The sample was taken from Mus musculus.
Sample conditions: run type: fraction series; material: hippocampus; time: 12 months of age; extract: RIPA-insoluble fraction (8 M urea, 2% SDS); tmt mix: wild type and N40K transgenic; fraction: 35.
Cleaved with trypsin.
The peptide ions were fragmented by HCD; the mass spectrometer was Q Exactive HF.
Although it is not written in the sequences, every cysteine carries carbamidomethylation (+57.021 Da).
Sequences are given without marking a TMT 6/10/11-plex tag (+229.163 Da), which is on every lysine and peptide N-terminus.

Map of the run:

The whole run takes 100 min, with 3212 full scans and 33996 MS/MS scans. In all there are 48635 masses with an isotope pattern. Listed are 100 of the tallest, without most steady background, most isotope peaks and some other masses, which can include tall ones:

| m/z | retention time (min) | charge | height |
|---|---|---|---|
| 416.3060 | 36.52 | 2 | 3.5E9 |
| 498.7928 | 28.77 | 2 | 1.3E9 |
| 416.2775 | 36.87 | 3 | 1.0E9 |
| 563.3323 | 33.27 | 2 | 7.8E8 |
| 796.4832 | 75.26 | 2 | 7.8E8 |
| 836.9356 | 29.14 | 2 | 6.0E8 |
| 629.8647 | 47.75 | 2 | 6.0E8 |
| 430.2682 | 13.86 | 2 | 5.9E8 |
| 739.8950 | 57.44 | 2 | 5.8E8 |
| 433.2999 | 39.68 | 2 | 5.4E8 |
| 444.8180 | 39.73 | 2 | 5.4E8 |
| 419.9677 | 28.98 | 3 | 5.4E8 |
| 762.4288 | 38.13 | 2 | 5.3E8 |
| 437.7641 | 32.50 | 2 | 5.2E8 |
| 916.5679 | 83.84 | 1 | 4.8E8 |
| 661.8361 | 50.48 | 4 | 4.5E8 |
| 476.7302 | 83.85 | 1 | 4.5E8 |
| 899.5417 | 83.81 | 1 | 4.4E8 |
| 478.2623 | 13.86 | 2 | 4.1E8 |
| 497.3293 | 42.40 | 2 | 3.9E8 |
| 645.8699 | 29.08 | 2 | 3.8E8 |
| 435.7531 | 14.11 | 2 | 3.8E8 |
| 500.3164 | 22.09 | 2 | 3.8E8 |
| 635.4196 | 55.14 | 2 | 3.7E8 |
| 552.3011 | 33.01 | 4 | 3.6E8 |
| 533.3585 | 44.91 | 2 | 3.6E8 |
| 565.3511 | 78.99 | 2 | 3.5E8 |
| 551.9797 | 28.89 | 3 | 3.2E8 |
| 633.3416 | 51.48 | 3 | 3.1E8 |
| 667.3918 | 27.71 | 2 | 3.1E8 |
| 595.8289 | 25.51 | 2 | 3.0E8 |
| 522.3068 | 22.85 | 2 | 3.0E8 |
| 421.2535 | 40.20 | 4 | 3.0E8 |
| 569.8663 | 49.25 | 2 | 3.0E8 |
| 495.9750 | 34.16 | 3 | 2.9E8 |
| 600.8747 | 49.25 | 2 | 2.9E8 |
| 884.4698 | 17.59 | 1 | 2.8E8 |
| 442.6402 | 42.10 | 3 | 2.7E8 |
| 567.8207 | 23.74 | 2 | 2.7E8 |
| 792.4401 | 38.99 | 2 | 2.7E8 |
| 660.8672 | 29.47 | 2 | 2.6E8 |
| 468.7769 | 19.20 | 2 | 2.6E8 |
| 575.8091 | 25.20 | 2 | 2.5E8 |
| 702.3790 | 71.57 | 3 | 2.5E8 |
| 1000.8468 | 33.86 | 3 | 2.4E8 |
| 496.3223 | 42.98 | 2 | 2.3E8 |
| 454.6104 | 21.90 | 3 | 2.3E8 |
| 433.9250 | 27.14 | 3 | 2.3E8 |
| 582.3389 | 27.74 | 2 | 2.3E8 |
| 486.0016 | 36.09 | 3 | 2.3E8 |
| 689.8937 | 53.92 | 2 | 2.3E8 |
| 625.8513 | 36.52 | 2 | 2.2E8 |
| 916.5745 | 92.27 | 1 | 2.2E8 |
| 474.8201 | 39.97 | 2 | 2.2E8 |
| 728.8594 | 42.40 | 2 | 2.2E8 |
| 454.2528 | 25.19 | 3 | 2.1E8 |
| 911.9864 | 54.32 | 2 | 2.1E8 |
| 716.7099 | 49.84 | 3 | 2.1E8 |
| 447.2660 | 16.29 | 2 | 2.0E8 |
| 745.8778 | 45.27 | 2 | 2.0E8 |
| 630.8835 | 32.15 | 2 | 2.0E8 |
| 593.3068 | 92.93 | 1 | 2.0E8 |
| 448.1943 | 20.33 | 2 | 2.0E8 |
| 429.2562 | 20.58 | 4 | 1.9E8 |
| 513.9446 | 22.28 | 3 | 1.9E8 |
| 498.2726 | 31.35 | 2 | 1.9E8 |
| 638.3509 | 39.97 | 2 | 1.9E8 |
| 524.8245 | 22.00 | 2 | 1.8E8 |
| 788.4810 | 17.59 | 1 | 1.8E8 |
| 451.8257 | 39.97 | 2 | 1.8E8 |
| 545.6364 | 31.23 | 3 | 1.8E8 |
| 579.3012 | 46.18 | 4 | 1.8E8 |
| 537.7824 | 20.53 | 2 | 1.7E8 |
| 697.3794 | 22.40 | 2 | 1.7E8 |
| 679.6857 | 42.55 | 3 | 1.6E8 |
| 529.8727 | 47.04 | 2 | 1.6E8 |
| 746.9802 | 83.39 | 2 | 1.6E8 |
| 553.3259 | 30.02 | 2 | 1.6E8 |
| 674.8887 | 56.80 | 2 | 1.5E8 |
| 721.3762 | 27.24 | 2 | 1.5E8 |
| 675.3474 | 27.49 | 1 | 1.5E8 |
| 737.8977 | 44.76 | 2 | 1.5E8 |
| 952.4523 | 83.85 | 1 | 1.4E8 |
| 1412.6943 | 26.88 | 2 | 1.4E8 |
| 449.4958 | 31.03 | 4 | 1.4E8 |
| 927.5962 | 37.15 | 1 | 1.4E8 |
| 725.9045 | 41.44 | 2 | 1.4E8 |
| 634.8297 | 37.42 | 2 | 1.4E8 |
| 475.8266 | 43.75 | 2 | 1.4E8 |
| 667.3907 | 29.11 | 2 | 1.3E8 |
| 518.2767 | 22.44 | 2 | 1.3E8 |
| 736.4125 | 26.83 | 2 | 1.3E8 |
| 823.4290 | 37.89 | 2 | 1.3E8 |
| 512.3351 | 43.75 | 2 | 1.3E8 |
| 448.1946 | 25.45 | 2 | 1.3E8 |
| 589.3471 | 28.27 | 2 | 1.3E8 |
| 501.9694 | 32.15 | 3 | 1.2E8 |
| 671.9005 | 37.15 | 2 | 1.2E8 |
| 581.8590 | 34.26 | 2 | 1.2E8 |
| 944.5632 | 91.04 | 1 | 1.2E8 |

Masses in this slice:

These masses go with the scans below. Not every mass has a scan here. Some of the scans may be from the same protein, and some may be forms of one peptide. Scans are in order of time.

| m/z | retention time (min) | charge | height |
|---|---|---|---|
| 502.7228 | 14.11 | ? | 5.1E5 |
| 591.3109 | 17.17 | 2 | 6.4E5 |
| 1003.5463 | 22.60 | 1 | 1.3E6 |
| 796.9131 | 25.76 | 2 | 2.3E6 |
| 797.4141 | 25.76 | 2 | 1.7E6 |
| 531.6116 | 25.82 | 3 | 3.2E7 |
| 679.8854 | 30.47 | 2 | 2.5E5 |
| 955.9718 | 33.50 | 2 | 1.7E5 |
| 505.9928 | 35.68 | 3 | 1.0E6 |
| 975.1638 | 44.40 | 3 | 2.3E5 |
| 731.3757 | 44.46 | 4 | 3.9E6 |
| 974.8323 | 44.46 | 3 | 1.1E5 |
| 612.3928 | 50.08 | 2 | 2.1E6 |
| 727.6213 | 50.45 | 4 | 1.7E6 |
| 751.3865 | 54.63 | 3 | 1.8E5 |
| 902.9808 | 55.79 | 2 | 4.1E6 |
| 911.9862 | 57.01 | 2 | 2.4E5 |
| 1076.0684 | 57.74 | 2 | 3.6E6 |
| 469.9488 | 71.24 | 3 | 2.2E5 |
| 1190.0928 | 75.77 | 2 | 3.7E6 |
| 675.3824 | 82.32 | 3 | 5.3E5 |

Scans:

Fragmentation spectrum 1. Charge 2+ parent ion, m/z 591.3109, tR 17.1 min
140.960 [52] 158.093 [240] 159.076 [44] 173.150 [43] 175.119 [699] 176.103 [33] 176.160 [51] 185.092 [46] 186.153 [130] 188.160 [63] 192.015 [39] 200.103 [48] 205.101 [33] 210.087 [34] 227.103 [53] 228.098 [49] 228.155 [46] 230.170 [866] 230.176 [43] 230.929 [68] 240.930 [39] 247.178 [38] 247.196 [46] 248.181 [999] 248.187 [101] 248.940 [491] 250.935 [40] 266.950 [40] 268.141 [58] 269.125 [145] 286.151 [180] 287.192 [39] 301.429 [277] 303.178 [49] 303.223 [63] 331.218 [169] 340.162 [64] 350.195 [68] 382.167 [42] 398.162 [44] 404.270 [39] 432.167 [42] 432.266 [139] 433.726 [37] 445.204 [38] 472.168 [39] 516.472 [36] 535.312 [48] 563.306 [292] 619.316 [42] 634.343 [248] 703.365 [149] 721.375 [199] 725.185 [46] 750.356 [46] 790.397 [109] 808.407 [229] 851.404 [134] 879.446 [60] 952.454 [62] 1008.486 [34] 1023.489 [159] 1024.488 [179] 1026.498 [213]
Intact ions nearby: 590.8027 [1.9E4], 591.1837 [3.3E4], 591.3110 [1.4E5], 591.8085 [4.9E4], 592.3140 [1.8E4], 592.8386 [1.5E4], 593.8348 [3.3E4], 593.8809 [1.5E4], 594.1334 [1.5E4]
Suggested sequence: TTMASSAQR - 99%
Annotation: 230.170 [tag ion], 175.119 [y1], 563.306 [b3], 634.343 [b4], 158.093 [y1-NH3], 808.407 [b6], 721.375 [b5], 286.151 [y2-NH3], 331.218 [b1], 703.365 [b5-H2O], 432.266 [b2], 851.404 [y8], 790.397 [b6-H2O], 303.223 [a1], 879.446 [b7], 303.178 [y2], 535.312 [a3], 750.356 [y7], 619.316 [y6], 404.270 [a2]

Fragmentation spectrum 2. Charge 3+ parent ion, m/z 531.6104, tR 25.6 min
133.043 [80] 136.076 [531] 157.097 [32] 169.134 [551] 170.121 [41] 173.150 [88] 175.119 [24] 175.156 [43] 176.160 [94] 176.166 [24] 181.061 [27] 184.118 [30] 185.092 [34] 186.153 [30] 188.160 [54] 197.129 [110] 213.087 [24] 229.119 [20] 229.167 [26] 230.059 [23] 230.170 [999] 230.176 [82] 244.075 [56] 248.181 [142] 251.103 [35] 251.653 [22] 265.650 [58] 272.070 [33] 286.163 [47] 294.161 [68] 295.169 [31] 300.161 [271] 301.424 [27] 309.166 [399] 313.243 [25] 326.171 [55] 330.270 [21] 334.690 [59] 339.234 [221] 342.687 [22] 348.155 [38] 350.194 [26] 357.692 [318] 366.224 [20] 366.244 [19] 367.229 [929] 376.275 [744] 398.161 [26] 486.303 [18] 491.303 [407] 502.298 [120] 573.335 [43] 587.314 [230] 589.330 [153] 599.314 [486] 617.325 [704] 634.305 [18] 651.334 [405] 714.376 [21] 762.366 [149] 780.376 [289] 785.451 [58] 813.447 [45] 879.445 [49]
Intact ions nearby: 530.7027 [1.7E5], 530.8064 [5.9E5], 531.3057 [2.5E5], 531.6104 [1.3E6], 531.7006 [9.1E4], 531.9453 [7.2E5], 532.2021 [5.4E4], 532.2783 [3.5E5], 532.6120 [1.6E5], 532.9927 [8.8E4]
Suggested sequence: HYSPVECDK - 99%
Annotation: 230.170 [tag ion], 367.229 [b1], 376.275 [y1], 617.325 [b3], 169.134 [int(PV-CO)], 136.076 [immonium Y], 599.314 [b3-H2O], 491.303 [y2], 651.334 [y3], 309.166 [b3^2+], 357.692 [b4^2+], 780.376 [y4], 300.161 [b3-H2O^2+], 339.234 [a1], 589.330 [a3], 762.366 [y4-H2O], 502.298 [a2], 197.129 [int(PV)], 133.043 [immonium C(cam)], 265.650 [b2^2+], 785.451 [a5], 326.171 [y3^2+], 879.445 [y5], 813.447 [b5], 348.155 [int(YSP)], 251.103 [int(YS)], 185.092 [int(SP)], 157.097 [int(SP-CO)], 184.118 [b1^2+], 714.376 [b4], 229.119 [int(VE)], 634.305 [y3-NH3]

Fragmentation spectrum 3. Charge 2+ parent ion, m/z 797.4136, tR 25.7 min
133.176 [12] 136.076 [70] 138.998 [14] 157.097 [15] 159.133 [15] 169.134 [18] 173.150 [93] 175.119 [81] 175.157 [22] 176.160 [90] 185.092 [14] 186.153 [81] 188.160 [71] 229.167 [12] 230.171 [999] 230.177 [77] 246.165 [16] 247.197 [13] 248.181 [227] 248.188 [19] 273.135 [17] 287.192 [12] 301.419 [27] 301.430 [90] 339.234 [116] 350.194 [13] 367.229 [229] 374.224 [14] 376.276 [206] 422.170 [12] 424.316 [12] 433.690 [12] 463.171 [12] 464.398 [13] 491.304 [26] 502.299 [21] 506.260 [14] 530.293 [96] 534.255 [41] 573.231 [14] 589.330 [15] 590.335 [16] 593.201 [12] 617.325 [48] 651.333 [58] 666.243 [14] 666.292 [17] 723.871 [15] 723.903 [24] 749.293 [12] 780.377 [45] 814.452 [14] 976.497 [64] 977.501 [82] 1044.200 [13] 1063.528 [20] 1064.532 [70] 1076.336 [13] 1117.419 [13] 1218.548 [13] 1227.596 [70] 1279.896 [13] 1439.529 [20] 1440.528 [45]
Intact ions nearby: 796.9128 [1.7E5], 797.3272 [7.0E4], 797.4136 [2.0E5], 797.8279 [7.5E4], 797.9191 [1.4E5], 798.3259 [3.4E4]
Suggested sequence: HYSPVECDK via the M+1 peak - 99%
Annotation: 230.171 [tag ion], 367.229 [b1], 376.276 [y1], 339.234 [a1], 530.293 [b2], 977.501 [y6 M+1], 1064.532 [y7 M+1], 136.076 [immonium Y], 976.497 [y6], 651.333 [y3], 617.325 [b3], 780.377 [y4], 491.304 [y2], 502.299 [a2], 1063.528 [y7], 590.335 [a3 M+1], 589.330 [a3]

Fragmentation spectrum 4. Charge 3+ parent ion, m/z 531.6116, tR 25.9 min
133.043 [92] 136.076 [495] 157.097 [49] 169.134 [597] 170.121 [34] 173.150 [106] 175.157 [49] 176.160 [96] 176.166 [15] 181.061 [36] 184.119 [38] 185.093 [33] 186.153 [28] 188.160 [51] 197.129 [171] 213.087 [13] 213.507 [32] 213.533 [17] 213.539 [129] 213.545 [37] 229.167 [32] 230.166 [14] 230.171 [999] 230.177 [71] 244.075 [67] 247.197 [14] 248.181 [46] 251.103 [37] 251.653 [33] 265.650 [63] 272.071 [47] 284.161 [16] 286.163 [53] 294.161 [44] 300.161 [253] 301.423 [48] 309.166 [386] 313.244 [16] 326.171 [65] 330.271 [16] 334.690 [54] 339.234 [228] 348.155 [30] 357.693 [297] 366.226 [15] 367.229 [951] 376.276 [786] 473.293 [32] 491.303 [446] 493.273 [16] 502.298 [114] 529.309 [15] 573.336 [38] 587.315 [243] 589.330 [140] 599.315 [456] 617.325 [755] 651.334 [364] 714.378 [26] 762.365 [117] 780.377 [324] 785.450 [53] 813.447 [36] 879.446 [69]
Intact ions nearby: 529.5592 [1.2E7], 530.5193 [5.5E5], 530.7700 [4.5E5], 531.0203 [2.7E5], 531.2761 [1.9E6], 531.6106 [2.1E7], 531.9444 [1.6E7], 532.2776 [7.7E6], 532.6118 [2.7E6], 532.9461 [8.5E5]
Same precursor as scan 2 and at about the same time. Recurring here: scan 2's b4^2+, b5, y1, y2, y3, y3^2+, y4 and y5.
Suggested sequence: HYSPVECDK - 99%
Annotation: 230.171 [tag ion], 367.229 [b1], 376.276 [y1], 617.325 [b3], 169.134 [int(PV-CO)], 136.076 [immonium Y], 599.315 [b3-H2O], 491.303 [y2], 309.166 [b3^2+], 651.334 [y3], 780.377 [y4], 357.693 [b4^2+], 300.161 [b3-H2O^2+], 339.234 [a1], 197.129 [int(PV)], 589.330 [a3], 762.365 [y4-H2O], 502.298 [a2], 133.043 [immonium C(cam)], 879.446 [y5], 326.171 [y3^2+], 265.650 [b2^2+], 785.450 [a5], 157.097 [int(SP-CO)], 184.119 [b1^2+], 251.103 [int(YS)], 813.447 [b5], 185.093 [int(SP)], 473.293 [y2-H2O], 348.155 [int(YSP)], 714.378 [b4], 284.161 [int(SPV)]

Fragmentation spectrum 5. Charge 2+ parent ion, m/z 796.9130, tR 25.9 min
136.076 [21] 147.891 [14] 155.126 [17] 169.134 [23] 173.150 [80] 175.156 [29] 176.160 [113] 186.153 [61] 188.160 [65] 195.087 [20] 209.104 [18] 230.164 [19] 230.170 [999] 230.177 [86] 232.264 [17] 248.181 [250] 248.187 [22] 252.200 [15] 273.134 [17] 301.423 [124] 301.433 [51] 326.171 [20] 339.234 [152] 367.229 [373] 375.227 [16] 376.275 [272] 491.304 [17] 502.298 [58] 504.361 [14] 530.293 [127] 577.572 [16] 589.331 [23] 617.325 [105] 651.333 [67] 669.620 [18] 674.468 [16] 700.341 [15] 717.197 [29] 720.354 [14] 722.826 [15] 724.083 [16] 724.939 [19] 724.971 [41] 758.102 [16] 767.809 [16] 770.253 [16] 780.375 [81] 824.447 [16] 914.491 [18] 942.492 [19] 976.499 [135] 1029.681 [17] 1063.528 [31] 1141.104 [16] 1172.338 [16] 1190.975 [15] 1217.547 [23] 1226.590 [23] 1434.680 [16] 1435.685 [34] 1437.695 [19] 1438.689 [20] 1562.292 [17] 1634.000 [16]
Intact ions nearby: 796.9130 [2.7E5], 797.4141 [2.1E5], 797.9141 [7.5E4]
Same neutral mass as scan 4, in a different charge state and at about the same time. Recurring here: that scan's b1, b3, y1, y2, y3 and y4.
Suggested sequence: HYSPVECDK - 99%
Annotation: 230.170 [tag ion], 367.229 [b1], 376.275 [y1], 339.234 [a1], 976.499 [y6], 530.293 [b2], 617.325 [b3], 780.375 [y4], 651.333 [y3], 502.298 [a2], 1063.528 [y7], 1217.547 [b8], 1226.590 [y8], 589.331 [a3], 136.076 [immonium Y], 326.171 [int(PVE)], 942.492 [b6], 914.491 [a6], 491.304 [y2]

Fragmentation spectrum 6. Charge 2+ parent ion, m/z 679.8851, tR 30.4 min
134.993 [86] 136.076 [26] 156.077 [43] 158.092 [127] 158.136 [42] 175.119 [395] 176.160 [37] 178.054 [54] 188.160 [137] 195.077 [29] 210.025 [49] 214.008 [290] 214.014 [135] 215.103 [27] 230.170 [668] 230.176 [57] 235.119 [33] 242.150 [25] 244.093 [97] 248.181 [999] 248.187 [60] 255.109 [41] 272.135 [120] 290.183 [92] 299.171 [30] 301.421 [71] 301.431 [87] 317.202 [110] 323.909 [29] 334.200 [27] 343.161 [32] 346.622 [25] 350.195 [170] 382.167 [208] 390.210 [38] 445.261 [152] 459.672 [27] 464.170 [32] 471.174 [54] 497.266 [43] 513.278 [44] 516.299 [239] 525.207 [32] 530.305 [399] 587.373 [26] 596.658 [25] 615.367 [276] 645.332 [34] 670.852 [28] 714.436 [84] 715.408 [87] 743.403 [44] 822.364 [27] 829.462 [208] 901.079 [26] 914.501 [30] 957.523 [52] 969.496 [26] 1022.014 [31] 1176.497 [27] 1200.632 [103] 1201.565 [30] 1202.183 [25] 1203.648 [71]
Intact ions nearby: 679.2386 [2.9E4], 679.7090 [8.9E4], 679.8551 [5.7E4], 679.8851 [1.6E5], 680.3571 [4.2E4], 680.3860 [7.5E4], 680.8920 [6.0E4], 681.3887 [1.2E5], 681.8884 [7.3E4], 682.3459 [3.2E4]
Suggested sequence: SQAVVDQINR - 99%
Annotation: 230.170 [tag ion], 530.305 [y4], 175.119 [y1], 615.367 [b4], 516.299 [b3], 829.462 [b6], 445.261 [b2], 158.092 [y1-NH3], 272.135 [y2-NH3], 317.202 [b1], 714.436 [b5], 957.523 [b7], 513.278 [y4-NH3], 645.332 [y5], 343.161 [int(VDQ)], 914.501 [y8], 299.171 [int(QAV)], 587.373 [a4]

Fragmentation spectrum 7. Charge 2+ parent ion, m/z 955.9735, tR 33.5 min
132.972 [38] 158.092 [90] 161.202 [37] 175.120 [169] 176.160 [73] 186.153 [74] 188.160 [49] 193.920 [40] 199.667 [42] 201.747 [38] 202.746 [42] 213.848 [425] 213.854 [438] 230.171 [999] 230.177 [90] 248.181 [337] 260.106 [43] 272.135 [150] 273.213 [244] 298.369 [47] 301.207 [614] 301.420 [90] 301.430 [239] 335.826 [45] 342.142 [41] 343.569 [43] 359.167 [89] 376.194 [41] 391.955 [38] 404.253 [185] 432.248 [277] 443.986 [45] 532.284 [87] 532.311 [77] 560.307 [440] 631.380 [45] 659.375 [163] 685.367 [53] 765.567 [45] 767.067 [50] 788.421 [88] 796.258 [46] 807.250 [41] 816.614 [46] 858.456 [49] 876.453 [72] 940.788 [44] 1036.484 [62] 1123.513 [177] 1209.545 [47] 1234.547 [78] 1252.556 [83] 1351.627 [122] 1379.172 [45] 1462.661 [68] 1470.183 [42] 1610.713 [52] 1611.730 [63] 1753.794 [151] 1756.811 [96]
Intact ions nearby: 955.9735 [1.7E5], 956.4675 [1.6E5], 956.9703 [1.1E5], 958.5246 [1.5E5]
Suggested sequence: AMQVESCSSAVGVSNR - 99%
Annotation: 230.171 [tag ion], 301.207 [b1], 560.307 [b3], 432.248 [b2], 273.213 [a1], 404.253 [a2], 1123.513 [y11], 175.120 [y1], 659.375 [b4], 272.135 [y2-NH3], 1351.627 [y13], 158.092 [y1-NH3], 359.167 [y3-NH3], 788.421 [b5], 532.284 [y5], 1252.556 [y12], 1234.547 [y12-H2O], 532.311 [a3], 876.453 [y9], 1462.661 [y14-NH3], 1611.730 [y15 M+1], 1036.484 [y10], 685.367 [y7-NH3], 1610.713 [y15], 1209.545 [b9], 631.380 [a4], 260.106 [int(MQ)], 376.194 [y3]

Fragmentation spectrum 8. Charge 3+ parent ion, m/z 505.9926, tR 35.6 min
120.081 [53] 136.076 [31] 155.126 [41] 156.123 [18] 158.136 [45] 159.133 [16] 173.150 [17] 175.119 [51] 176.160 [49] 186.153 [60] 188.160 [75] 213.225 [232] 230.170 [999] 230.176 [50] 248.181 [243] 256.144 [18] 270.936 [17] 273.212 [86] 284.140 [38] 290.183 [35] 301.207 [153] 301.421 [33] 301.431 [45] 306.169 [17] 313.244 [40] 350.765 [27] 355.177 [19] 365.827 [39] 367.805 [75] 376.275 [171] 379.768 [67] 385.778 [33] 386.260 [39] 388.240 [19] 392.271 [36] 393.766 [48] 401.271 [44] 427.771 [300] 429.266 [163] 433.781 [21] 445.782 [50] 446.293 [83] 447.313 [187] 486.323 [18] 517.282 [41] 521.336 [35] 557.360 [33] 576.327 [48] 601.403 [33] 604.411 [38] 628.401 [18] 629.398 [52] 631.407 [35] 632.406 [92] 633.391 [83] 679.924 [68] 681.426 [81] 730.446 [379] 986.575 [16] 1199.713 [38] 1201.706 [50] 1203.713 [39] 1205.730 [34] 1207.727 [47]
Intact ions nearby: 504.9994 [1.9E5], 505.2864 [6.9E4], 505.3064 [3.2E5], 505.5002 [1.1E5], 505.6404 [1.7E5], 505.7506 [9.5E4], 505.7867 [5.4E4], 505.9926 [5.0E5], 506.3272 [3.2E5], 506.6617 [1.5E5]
Suggested sequence: AQKPWAK - 99%
Annotation: 230.170 [tag ion], 730.446 [y4], 447.313 [y2], 376.275 [y1], 429.266 [b2], 301.207 [b1], 273.212 [a1], 633.391 [y3], 393.766 [b3^2+], 401.271 [a2], 433.781 [b4-NH3^2+], 355.177 [int(PWA)]

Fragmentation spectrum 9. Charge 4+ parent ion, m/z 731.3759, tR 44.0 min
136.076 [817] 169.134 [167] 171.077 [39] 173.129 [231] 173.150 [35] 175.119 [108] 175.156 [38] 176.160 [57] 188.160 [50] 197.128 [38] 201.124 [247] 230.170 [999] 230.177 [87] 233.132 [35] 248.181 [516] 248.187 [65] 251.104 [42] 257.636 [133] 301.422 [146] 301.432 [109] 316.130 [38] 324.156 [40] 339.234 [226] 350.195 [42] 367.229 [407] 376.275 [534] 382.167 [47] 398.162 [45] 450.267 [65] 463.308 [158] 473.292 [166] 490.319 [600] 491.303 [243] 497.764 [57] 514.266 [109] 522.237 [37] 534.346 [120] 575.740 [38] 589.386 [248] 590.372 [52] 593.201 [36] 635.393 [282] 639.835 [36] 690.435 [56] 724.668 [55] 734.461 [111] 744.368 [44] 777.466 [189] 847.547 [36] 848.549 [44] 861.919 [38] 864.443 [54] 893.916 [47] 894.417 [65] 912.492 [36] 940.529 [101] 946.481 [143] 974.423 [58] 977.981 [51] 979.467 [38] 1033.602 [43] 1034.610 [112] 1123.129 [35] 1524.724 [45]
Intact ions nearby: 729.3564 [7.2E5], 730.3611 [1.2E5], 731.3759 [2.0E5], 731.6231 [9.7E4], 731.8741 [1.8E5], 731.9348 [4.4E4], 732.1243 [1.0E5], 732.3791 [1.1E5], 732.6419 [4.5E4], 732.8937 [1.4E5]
Suggested sequence: HM[Oxidation]LGEDDYTRPPEPVYSTVNK - 99%
Annotation: 230.170 [tag ion], 136.076 [immonium Y], 490.319 [y2], 376.275 [y1], 367.229 [b1], 589.386 [y3], 201.124 [int(TV)], 173.129 [int(TV-CO)], 339.234 [a1], 777.466 [y5], 169.134 [int(PV-CO)], 473.292 [y2-NH3], 257.636 [b2^2+], 514.266 [b2], 940.529 [y6], 894.417 [b13^2+ M+1], 450.267 [b2-CH4SO], 690.435 [y4], 864.443 [b6-CH4SO], 893.916 [b13^2+], 251.104 [int(YS)], 324.156 [int(PPE)], 197.128 [int(PV)], 979.467 [b7-CH4SO], 522.237 [b7^2+]

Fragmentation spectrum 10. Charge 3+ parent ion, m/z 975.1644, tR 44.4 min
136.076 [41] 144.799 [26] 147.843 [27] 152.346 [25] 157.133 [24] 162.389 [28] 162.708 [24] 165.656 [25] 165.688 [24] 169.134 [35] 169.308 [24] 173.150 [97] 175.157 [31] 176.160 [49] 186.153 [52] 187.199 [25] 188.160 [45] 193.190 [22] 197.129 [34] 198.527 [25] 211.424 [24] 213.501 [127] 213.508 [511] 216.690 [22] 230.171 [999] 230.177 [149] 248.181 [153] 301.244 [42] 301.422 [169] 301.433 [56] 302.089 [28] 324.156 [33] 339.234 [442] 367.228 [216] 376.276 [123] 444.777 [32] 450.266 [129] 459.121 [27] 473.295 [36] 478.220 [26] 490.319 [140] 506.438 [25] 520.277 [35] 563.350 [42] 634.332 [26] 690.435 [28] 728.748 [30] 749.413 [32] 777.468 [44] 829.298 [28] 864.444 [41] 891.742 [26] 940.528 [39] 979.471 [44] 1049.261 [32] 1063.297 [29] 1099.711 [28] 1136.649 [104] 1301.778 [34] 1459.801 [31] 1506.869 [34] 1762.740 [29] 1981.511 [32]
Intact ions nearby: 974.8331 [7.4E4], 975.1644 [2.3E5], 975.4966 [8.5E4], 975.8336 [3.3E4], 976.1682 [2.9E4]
Suggested sequence: HM[Oxidation]LGEDDYTRPPEPVYSTVNK via the M+1 peak - 85% or another sequence or form - 15%
Annotation: 230.171 [tag ion], 339.234 [a1], 367.228 [b1], 490.319 [y2], 450.266 [b2-CH4SO], 376.276 [y1], 1136.649 [y8], 777.468 [y5], 979.471 [b7-CH4SO], 563.350 [b3-CH4SO], 136.076 [immonium Y], 864.444 [b6-CH4SO], 940.528 [y6], 473.295 [y2-NH3], 520.277 [int(PPEPV)], 324.156 [int(PPE)], 749.413 [b5-CH4SO], 1459.801 [y11], 690.435 [y4]

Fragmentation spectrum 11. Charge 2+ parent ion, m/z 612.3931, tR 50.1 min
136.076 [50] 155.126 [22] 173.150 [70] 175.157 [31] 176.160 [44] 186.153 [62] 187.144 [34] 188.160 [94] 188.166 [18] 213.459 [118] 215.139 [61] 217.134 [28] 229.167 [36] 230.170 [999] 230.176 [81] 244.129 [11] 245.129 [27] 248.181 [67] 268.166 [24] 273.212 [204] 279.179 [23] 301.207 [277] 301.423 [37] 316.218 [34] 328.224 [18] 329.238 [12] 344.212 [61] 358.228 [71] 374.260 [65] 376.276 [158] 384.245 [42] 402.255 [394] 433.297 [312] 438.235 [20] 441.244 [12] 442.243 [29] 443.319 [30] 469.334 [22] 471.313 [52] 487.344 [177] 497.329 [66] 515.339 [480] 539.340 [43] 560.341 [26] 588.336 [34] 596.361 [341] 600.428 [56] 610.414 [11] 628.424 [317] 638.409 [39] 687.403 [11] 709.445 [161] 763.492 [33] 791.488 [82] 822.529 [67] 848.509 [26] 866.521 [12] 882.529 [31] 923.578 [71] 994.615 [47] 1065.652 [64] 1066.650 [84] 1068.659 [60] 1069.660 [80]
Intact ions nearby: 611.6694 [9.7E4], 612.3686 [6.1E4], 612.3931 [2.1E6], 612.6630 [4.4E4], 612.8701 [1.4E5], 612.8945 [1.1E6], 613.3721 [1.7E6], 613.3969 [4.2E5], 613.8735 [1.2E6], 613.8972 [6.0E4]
Suggested sequence: ATLLYGK - 99%
Annotation: 230.170 [tag ion], 515.339 [b3], 402.255 [b2], 596.361 [y3], 628.424 [b4], 433.297 [y2], 301.207 [b1], 273.212 [a1], 487.344 [a3], 709.445 [y4], 376.276 [y1], 791.488 [b5], 923.578 [y6], 822.529 [y5], 497.329 [b3-H2O], 374.260 [a2], 215.139 [int(TL)], 600.428 [a4], 136.076 [immonium Y], 384.245 [b2-H2O], 187.144 [int(TL-CO)], 763.492 [a5], 848.509 [b6], 328.224 [int(TLL)], 610.414 [b4-H2O]

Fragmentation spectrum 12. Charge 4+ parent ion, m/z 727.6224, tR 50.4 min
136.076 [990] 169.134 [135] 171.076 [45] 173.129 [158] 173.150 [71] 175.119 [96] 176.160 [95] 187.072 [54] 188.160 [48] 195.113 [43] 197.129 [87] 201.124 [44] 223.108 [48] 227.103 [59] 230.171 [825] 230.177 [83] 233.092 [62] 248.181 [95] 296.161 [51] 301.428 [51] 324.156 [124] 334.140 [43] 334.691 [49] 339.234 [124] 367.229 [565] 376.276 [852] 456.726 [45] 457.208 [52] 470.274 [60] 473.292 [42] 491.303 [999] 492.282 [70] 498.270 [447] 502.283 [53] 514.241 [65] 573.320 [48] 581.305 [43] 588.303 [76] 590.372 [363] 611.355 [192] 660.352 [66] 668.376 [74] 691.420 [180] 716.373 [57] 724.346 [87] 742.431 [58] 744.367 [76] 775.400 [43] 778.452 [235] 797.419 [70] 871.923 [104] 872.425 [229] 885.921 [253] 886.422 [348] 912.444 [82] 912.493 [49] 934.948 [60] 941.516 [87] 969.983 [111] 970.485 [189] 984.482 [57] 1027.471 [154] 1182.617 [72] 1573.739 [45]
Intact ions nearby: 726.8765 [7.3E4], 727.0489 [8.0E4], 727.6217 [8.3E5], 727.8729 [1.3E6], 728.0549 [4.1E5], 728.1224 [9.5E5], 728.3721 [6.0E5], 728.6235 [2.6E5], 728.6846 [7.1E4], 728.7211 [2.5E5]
Suggested sequence: HMLGEDDYTRPPEPVYSTVN[Deamidated]K - 99%
Annotation: 491.303 [y2], 136.076 [immonium Y], 376.276 [y1], 230.171 [tag ion], 367.229 [b1], 498.270 [b2], 590.372 [y3], 886.422 [b13^2+ M+1], 885.921 [b13^2+], 778.452 [y5], 611.355 [b3], 691.420 [y4], 173.129 [int(TV-CO)], 1027.471 [b7], 169.134 [int(PV-CO)], 339.234 [a1], 324.156 [int(PPE)], 941.516 [y6], 197.129 [int(PV)], 724.346 [b10^2+], 912.444 [b6], 668.376 [b4], 797.419 [b5], 514.241 [b7^2+], 470.274 [a2], 227.103 [int(PE)], 187.072 [int(GE)], 334.691 [b4^2+], 573.320 [y13^3+], 456.726 [b6^2+], 201.124 [int(TV)], 195.113 [int(PP)], 473.292 [y2-H2O]

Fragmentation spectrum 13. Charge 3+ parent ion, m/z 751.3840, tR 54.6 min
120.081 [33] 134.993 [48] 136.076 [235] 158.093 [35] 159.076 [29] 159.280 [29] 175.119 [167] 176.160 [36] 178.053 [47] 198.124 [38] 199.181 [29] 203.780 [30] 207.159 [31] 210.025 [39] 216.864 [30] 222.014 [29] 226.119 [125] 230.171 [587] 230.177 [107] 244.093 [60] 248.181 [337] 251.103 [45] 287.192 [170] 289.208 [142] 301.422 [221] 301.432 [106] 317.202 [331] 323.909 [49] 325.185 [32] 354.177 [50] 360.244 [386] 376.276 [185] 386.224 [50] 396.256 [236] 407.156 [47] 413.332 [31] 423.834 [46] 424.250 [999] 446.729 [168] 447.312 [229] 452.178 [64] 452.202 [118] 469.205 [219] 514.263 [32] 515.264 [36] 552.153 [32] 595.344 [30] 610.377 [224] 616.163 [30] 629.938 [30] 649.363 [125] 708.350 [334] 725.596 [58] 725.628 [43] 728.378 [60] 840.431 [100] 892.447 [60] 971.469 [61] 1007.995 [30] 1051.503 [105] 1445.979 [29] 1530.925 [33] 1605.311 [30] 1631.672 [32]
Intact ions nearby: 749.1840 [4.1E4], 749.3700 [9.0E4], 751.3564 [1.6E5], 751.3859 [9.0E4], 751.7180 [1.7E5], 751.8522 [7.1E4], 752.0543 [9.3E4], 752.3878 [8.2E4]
Suggested sequence: GHPQQDYLIMDDYAK - 99%
Annotation: 424.250 [b2], 230.171 [tag ion], 396.256 [a2], 136.076 [immonium Y], 447.312 [y2], 610.377 [y3], 469.205 [int(PQQD)], 376.276 [y1], 287.192 [b1], 446.729 [b6^2+], 649.363 [b4], 840.431 [y5], 971.469 [y6], 892.447 [b6], 354.177 [int(PQQ)], 407.156 [int(QDY)], 325.185 [b4^2+]

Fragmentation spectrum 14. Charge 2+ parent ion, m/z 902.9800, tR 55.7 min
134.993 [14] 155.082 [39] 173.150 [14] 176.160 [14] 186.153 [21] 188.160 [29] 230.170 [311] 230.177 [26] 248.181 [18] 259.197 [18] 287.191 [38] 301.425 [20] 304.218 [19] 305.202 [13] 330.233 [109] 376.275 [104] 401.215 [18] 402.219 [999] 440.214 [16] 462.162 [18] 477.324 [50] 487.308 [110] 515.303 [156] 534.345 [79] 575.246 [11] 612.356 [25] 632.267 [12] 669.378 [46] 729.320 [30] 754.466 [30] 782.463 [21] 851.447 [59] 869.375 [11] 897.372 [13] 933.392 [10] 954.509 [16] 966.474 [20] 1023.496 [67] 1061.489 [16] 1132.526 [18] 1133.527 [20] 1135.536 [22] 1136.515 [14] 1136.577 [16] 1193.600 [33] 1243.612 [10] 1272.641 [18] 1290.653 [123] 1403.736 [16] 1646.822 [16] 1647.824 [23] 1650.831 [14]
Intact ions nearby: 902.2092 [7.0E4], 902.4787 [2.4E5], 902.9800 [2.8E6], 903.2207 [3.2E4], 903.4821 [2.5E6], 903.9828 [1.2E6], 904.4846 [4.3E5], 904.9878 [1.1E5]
Suggested sequence: GDIPGLGDD[Dehydrated]GYGTK - 85% or another sequence or form - 15%
Annotation: 402.219 [b2], 230.170 [tag ion], 515.303 [b3], 1290.653 [y11], 487.308 [a3], 376.275 [y1], 534.345 [y3], 1023.496 [y8], 851.447 [y6], 477.324 [y2], 669.378 [b5], 155.082 [int(PG)], 287.191 [b1], 1193.600 [y10], 754.466 [a6], 612.356 [b4], 782.463 [b6], 966.474 [y7], 1272.641 [y11-H2O], 259.197 [a1], 954.509 [b8], 1136.577 [y9], 1403.736 [y12], 440.214 [int(PGLGD)]

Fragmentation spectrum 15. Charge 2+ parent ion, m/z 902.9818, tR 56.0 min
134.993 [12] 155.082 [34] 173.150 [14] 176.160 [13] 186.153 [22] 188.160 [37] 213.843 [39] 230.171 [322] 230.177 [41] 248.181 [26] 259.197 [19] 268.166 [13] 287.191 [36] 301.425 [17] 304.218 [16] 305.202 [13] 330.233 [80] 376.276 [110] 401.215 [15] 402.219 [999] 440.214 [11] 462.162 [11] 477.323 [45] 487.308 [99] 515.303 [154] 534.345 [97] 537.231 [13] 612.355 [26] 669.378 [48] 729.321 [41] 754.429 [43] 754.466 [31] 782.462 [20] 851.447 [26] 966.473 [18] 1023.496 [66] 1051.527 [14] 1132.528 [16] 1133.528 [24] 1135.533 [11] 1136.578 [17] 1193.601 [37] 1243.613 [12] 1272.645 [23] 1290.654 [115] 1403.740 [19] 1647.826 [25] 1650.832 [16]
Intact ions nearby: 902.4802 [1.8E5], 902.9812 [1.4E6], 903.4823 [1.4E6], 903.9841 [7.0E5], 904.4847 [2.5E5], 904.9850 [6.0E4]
Same precursor as scan 14 and at about the same time. Recurring here: scan 14's y3, y6, y7, y8, y9, y10, y11 and y12.
Suggested sequence: GDIPGLGDD[Dehydrated]GYGTK - 75% or GDIPGLGD[Dehydrated]DGYGTK - 15%
The doubt is over which residue is modified.
Annotation under the best match: 402.219 [b2], 230.171 [tag ion], 515.303 [b3], 1290.654 [y11], 376.276 [y1], 487.308 [a3], 534.345 [y3], 1023.496 [y8], 669.378 [b5], 477.323 [y2], 754.429 [y5], 1193.601 [y10], 287.191 [b1], 155.082 [int(PG)], 754.466 [a6], 851.447 [y6], 612.355 [b4], 1272.645 [y11-H2O], 782.462 [b6], 1403.740 [y12], 259.197 [a1], 966.473 [y7], 1136.578 [y9], 1051.527 [b9], 537.231 [int(PGLGDD[Dehydrated])], 268.166 [int(IPG)], 440.214 [int(PGLGD)]

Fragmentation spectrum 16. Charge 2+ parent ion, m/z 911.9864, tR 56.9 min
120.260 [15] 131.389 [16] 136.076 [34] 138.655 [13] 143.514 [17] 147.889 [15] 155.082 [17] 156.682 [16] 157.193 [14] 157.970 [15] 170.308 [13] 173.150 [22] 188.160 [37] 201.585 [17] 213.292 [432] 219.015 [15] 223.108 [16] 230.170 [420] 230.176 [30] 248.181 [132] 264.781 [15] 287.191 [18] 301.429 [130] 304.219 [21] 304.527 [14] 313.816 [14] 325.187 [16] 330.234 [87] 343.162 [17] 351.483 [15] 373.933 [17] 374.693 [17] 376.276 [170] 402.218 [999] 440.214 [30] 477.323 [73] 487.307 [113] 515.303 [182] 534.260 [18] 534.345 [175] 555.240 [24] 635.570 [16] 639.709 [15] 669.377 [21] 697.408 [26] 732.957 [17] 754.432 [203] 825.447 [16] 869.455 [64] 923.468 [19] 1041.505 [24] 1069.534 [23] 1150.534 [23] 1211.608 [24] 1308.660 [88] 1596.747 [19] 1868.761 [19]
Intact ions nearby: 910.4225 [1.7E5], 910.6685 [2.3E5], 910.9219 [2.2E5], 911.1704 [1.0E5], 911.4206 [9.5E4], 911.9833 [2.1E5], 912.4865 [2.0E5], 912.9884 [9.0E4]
Compared with scan 14, the neutral mass is about 18.01 Da heavier. The peaks in common include scan 14's b1, b2, b3, b5, y1, y2 and y3. Shifted by that mass: scan 14's y6 to 869.455, y8 to 1041.505, y10 to 1211.608, y11 to 1308.660.
Suggested sequence: GDIPGLGDDGYGTK - 99%
Annotation: 402.218 [b2], 230.170 [tag ion], 754.432 [y5], 515.303 [b3], 534.345 [y3], 376.276 [y1], 487.307 [a3], 1308.660 [y11], 477.323 [y2], 869.455 [y6], 136.076 [immonium Y], 440.214 [int(PGLGD)], 697.408 [y4], 555.240 [int(PGLGDD)], 1041.505 [y8], 1211.608 [y10], 1069.534 [b9], 669.377 [b5], 287.191 [b1], 343.162 [int(GLGD)], 155.082 [int(PG)], 325.187 [int(PGLG)]

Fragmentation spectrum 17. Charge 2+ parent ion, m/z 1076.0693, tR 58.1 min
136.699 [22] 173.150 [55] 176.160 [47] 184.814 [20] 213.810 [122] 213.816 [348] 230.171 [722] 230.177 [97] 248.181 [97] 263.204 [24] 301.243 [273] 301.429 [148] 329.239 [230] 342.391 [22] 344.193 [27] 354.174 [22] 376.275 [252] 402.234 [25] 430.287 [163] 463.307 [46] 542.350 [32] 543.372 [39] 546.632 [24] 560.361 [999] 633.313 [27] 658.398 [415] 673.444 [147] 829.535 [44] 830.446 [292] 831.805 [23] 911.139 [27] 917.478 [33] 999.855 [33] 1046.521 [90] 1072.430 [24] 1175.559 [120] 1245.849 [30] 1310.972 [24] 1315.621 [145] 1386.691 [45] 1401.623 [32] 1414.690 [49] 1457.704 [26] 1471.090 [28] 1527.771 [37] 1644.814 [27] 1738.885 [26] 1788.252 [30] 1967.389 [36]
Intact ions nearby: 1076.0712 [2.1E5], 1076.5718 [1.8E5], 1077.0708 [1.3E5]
Suggested sequence: VTLDGDSEEM[Oxidation]GVIPSK - 99%
Annotation: 560.361 [y3], 230.171 [tag ion], 658.398 [b4], 830.446 [b6], 301.243 [a1], 376.275 [y1], 329.239 [b1], 430.287 [b2], 673.444 [y4], 1315.621 [b11-CH4SO], 1175.559 [b9], 1046.521 [b8], 1414.690 [b12-CH4SO], 463.307 [y2], 829.535 [y6], 543.372 [b3], 1527.771 [b13-CH4SO], 917.478 [b7], 542.350 [y3-H2O]

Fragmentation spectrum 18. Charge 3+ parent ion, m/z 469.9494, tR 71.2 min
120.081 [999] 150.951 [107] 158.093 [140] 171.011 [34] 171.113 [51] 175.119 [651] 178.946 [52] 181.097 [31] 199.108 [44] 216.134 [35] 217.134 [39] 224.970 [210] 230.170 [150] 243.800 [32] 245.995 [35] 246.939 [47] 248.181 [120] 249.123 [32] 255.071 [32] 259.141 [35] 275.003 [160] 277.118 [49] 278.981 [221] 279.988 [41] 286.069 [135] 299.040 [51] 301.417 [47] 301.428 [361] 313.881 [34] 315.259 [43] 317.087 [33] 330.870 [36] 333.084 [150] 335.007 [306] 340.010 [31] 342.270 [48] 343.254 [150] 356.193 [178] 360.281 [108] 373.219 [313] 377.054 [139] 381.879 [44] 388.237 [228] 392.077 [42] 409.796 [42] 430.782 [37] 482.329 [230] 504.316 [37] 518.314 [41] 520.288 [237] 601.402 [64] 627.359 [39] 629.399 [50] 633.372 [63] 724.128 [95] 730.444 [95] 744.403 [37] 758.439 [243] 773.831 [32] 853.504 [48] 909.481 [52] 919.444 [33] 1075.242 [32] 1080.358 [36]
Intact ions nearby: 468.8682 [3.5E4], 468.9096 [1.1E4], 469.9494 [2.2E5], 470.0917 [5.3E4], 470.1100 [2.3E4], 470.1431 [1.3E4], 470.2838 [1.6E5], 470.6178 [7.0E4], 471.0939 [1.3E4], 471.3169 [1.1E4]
Suggested sequence: IRFEIFPTR - 99%
Annotation: 120.081 [immonium F], 175.119 [y1], 373.219 [y3], 758.439 [b4-NH3], 520.288 [y4], 482.329 [b2-NH3], 388.237 [b4^2+], 356.193 [y3-NH3], 343.254 [b1], 230.170 [tag ion], 158.093 [y1-NH3], 633.372 [y5], 909.481 [y7], 171.113 [int(PT-CO)], 629.399 [b3-NH3], 277.118 [int(FE)], 199.108 [int(PT)], 315.259 [a1], 518.314 [b6^2+], 744.403 [y6-H2O], 259.141 [y2-NH3], 249.123 [int(FE-CO)], 181.097 [int(PT-H2O)]

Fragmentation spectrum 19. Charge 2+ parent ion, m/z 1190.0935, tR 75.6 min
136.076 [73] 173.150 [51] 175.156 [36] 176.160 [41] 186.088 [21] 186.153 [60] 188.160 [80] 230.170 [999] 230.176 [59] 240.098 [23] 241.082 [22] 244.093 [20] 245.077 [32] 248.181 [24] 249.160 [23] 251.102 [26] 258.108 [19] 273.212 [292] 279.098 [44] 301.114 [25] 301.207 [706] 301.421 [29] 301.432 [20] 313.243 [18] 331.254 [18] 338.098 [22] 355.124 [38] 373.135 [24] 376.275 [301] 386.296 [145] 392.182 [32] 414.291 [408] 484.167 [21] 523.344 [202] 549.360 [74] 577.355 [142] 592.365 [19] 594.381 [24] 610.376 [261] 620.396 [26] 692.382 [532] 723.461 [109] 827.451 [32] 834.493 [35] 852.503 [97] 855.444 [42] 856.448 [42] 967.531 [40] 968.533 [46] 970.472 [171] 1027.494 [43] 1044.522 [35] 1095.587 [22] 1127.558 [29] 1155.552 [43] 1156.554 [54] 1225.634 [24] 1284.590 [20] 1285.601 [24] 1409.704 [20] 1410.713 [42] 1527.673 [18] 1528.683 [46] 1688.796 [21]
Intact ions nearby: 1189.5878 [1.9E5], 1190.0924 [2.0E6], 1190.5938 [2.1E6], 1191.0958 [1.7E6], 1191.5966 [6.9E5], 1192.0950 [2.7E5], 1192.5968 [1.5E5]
Suggested sequence: ALYDYDGQEQDELSFK - 99%
Annotation: 230.170 [tag ion], 301.207 [b1], 692.382 [b4], 414.291 [b2], 376.275 [y1], 273.212 [a1], 610.376 [y3], 523.344 [y2], 970.472 [b6], 386.296 [a2], 577.355 [b3], 723.461 [y4], 852.503 [y5], 549.360 [a3], 136.076 [immonium Y], 1156.554 [b8 M+1], 968.533 [y6 M+1], 279.098 [int(YD)], 1155.552 [b8], 1027.494 [b7], 856.448 [b5 M+1], 855.444 [b5], 967.531 [y6], 355.124 [int(EQD-H2O)], 834.493 [y5-H2O], 392.182 [int(LYD)], 245.077 [int(DE)], 827.451 [a5], 1127.558 [a8], 251.102 [int(YD-CO)], 301.114 [int(DGQ)], 373.135 [int(EQD)], 1285.601 [b9 M+1], 240.098 [int(QE-H2O)], 1095.587 [y7], 186.088 [int(GQ)], 244.093 [int(QD)], 1409.704 [y10], 1284.590 [b9], 592.365 [y3-H2O], 258.108 [int(QE)], 1527.673 [b11]

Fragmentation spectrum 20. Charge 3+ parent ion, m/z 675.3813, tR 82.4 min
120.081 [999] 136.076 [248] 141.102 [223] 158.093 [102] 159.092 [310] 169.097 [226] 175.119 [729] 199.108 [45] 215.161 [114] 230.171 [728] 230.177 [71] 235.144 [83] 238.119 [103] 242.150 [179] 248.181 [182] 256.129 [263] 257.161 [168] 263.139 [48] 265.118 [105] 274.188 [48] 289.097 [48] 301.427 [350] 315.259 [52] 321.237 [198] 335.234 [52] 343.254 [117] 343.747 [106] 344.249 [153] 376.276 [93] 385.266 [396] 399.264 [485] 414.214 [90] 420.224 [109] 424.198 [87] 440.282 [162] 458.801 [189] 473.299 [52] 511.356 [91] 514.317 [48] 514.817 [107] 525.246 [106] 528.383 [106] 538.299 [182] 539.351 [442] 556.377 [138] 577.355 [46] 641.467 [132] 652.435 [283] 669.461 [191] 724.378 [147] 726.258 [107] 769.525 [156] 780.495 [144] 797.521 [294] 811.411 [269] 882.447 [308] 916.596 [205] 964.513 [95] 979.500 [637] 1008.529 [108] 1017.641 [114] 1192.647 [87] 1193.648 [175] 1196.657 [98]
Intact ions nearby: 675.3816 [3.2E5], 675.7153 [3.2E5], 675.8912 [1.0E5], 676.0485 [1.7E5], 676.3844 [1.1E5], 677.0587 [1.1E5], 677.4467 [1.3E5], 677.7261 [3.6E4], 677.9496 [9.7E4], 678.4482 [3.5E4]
Suggested sequence: RAVLQFTPASWTYVR - 99%
Annotation: 120.081 [immonium F], 175.119 [y1], 230.171 [tag ion], 979.500 [y8], 399.264 [b5^2+], 539.351 [b3-NH3], 159.092 [immonium W], 882.447 [y7], 797.521 [b5], 652.435 [b4-NH3], 811.411 [y6], 256.129 [int(PAS)], 136.076 [immonium Y], 169.097 [int(PA)], 141.102 [int(PA-CO)], 669.461 [b4], 538.299 [y4], 242.150 [int(LQ)], 257.161 [y2-NH3], 440.282 [b2-NH3], 769.525 [a5], 724.378 [y5], 780.495 [b5-NH3], 556.377 [b3], 641.467 [a4], 420.224 [y3-NH3], 528.383 [a3], 265.118 [int(TY)], 238.119 [int(PAS-H2O)], 158.093 [y1-NH3], 235.144 [int(YV-CO)], 335.234 [b4^2+], 274.188 [y2], 263.139 [int(YV)], 514.317 [b7-H2O^2+], 199.108 [int(TP)]

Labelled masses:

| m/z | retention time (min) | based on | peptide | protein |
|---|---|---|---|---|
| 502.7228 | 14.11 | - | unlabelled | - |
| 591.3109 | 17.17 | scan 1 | TTMASSAQR | Cetn2 |
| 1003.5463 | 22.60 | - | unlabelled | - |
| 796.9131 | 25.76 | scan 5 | HYSPVECDK | Dlg2 |
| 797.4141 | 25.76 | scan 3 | HYSPVECDK via the M+1 peak | Dlg2 |
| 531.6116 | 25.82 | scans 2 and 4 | HYSPVECDK | Dlg2 |
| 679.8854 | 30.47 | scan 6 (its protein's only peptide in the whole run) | SQAVVDQINR | Fnip1 (rests on one peptide) |
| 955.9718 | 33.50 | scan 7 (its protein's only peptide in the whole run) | AMQVESCSSAVGVSNR | Nfat5 (rests on one peptide) |
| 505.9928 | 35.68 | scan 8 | AQKPWAK | Pacsin1 (or a close relative) |
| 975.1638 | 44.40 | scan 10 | HM[Oxidation]LGEDDYTRPPEPVYSTVNK via the M+1 peak | Dlg2 |
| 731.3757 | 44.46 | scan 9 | HM[Oxidation]LGEDDYTRPPEPVYSTVNK | Dlg2 |
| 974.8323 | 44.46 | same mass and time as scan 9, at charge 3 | HM[Oxidation]LGEDDYTRPPEPVYSTVNK | Dlg2 |
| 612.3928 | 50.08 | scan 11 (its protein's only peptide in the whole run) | ATLLYGK | Sgsm1 (rests on one peptide) |
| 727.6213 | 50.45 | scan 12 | HMLGEDDYTRPPEPVYSTVN[Deamidated]K | Dlg2 |
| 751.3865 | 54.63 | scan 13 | GHPQQDYLIMDDYAK | Tut7 |
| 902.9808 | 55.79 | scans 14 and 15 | GDIPGLGDD[Dehydrated]GYGTK | Dlg2 |
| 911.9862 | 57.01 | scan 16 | GDIPGLGDDGYGTK | Dlg2 |
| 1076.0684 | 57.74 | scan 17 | VTLDGDSEEM[Oxidation]GVIPSK | Dlg2 |
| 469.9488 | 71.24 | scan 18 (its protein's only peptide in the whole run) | IRFEIFPTR | Tgm3 (rests on one peptide) |
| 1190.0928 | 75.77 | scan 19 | ALYDYDGQEQDELSFK | Pacsin1 |
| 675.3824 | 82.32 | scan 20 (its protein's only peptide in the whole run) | RAVLQFTPASWTYVR | Ptdss1 (rests on one peptide) |

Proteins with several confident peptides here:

- Scans 2, 3, 4, 5, 9, 10, 12, 14, 15, 16 and 17: 4 peptides of Disks large homolog 2 (Dlg2, Q91XM9). These scans cover residues 333-353, 363-371, 584-599 and 626-639 of its 852 residues.
- Scans 8 and 19: 2 peptides of Protein kinase C and casein kinase substrate in neurons protein 1 (Pacsin1, Q61644). These scans cover residues 139-145 and 389-404 of its 441 residues. 1 of the peptides could also come from a close relative.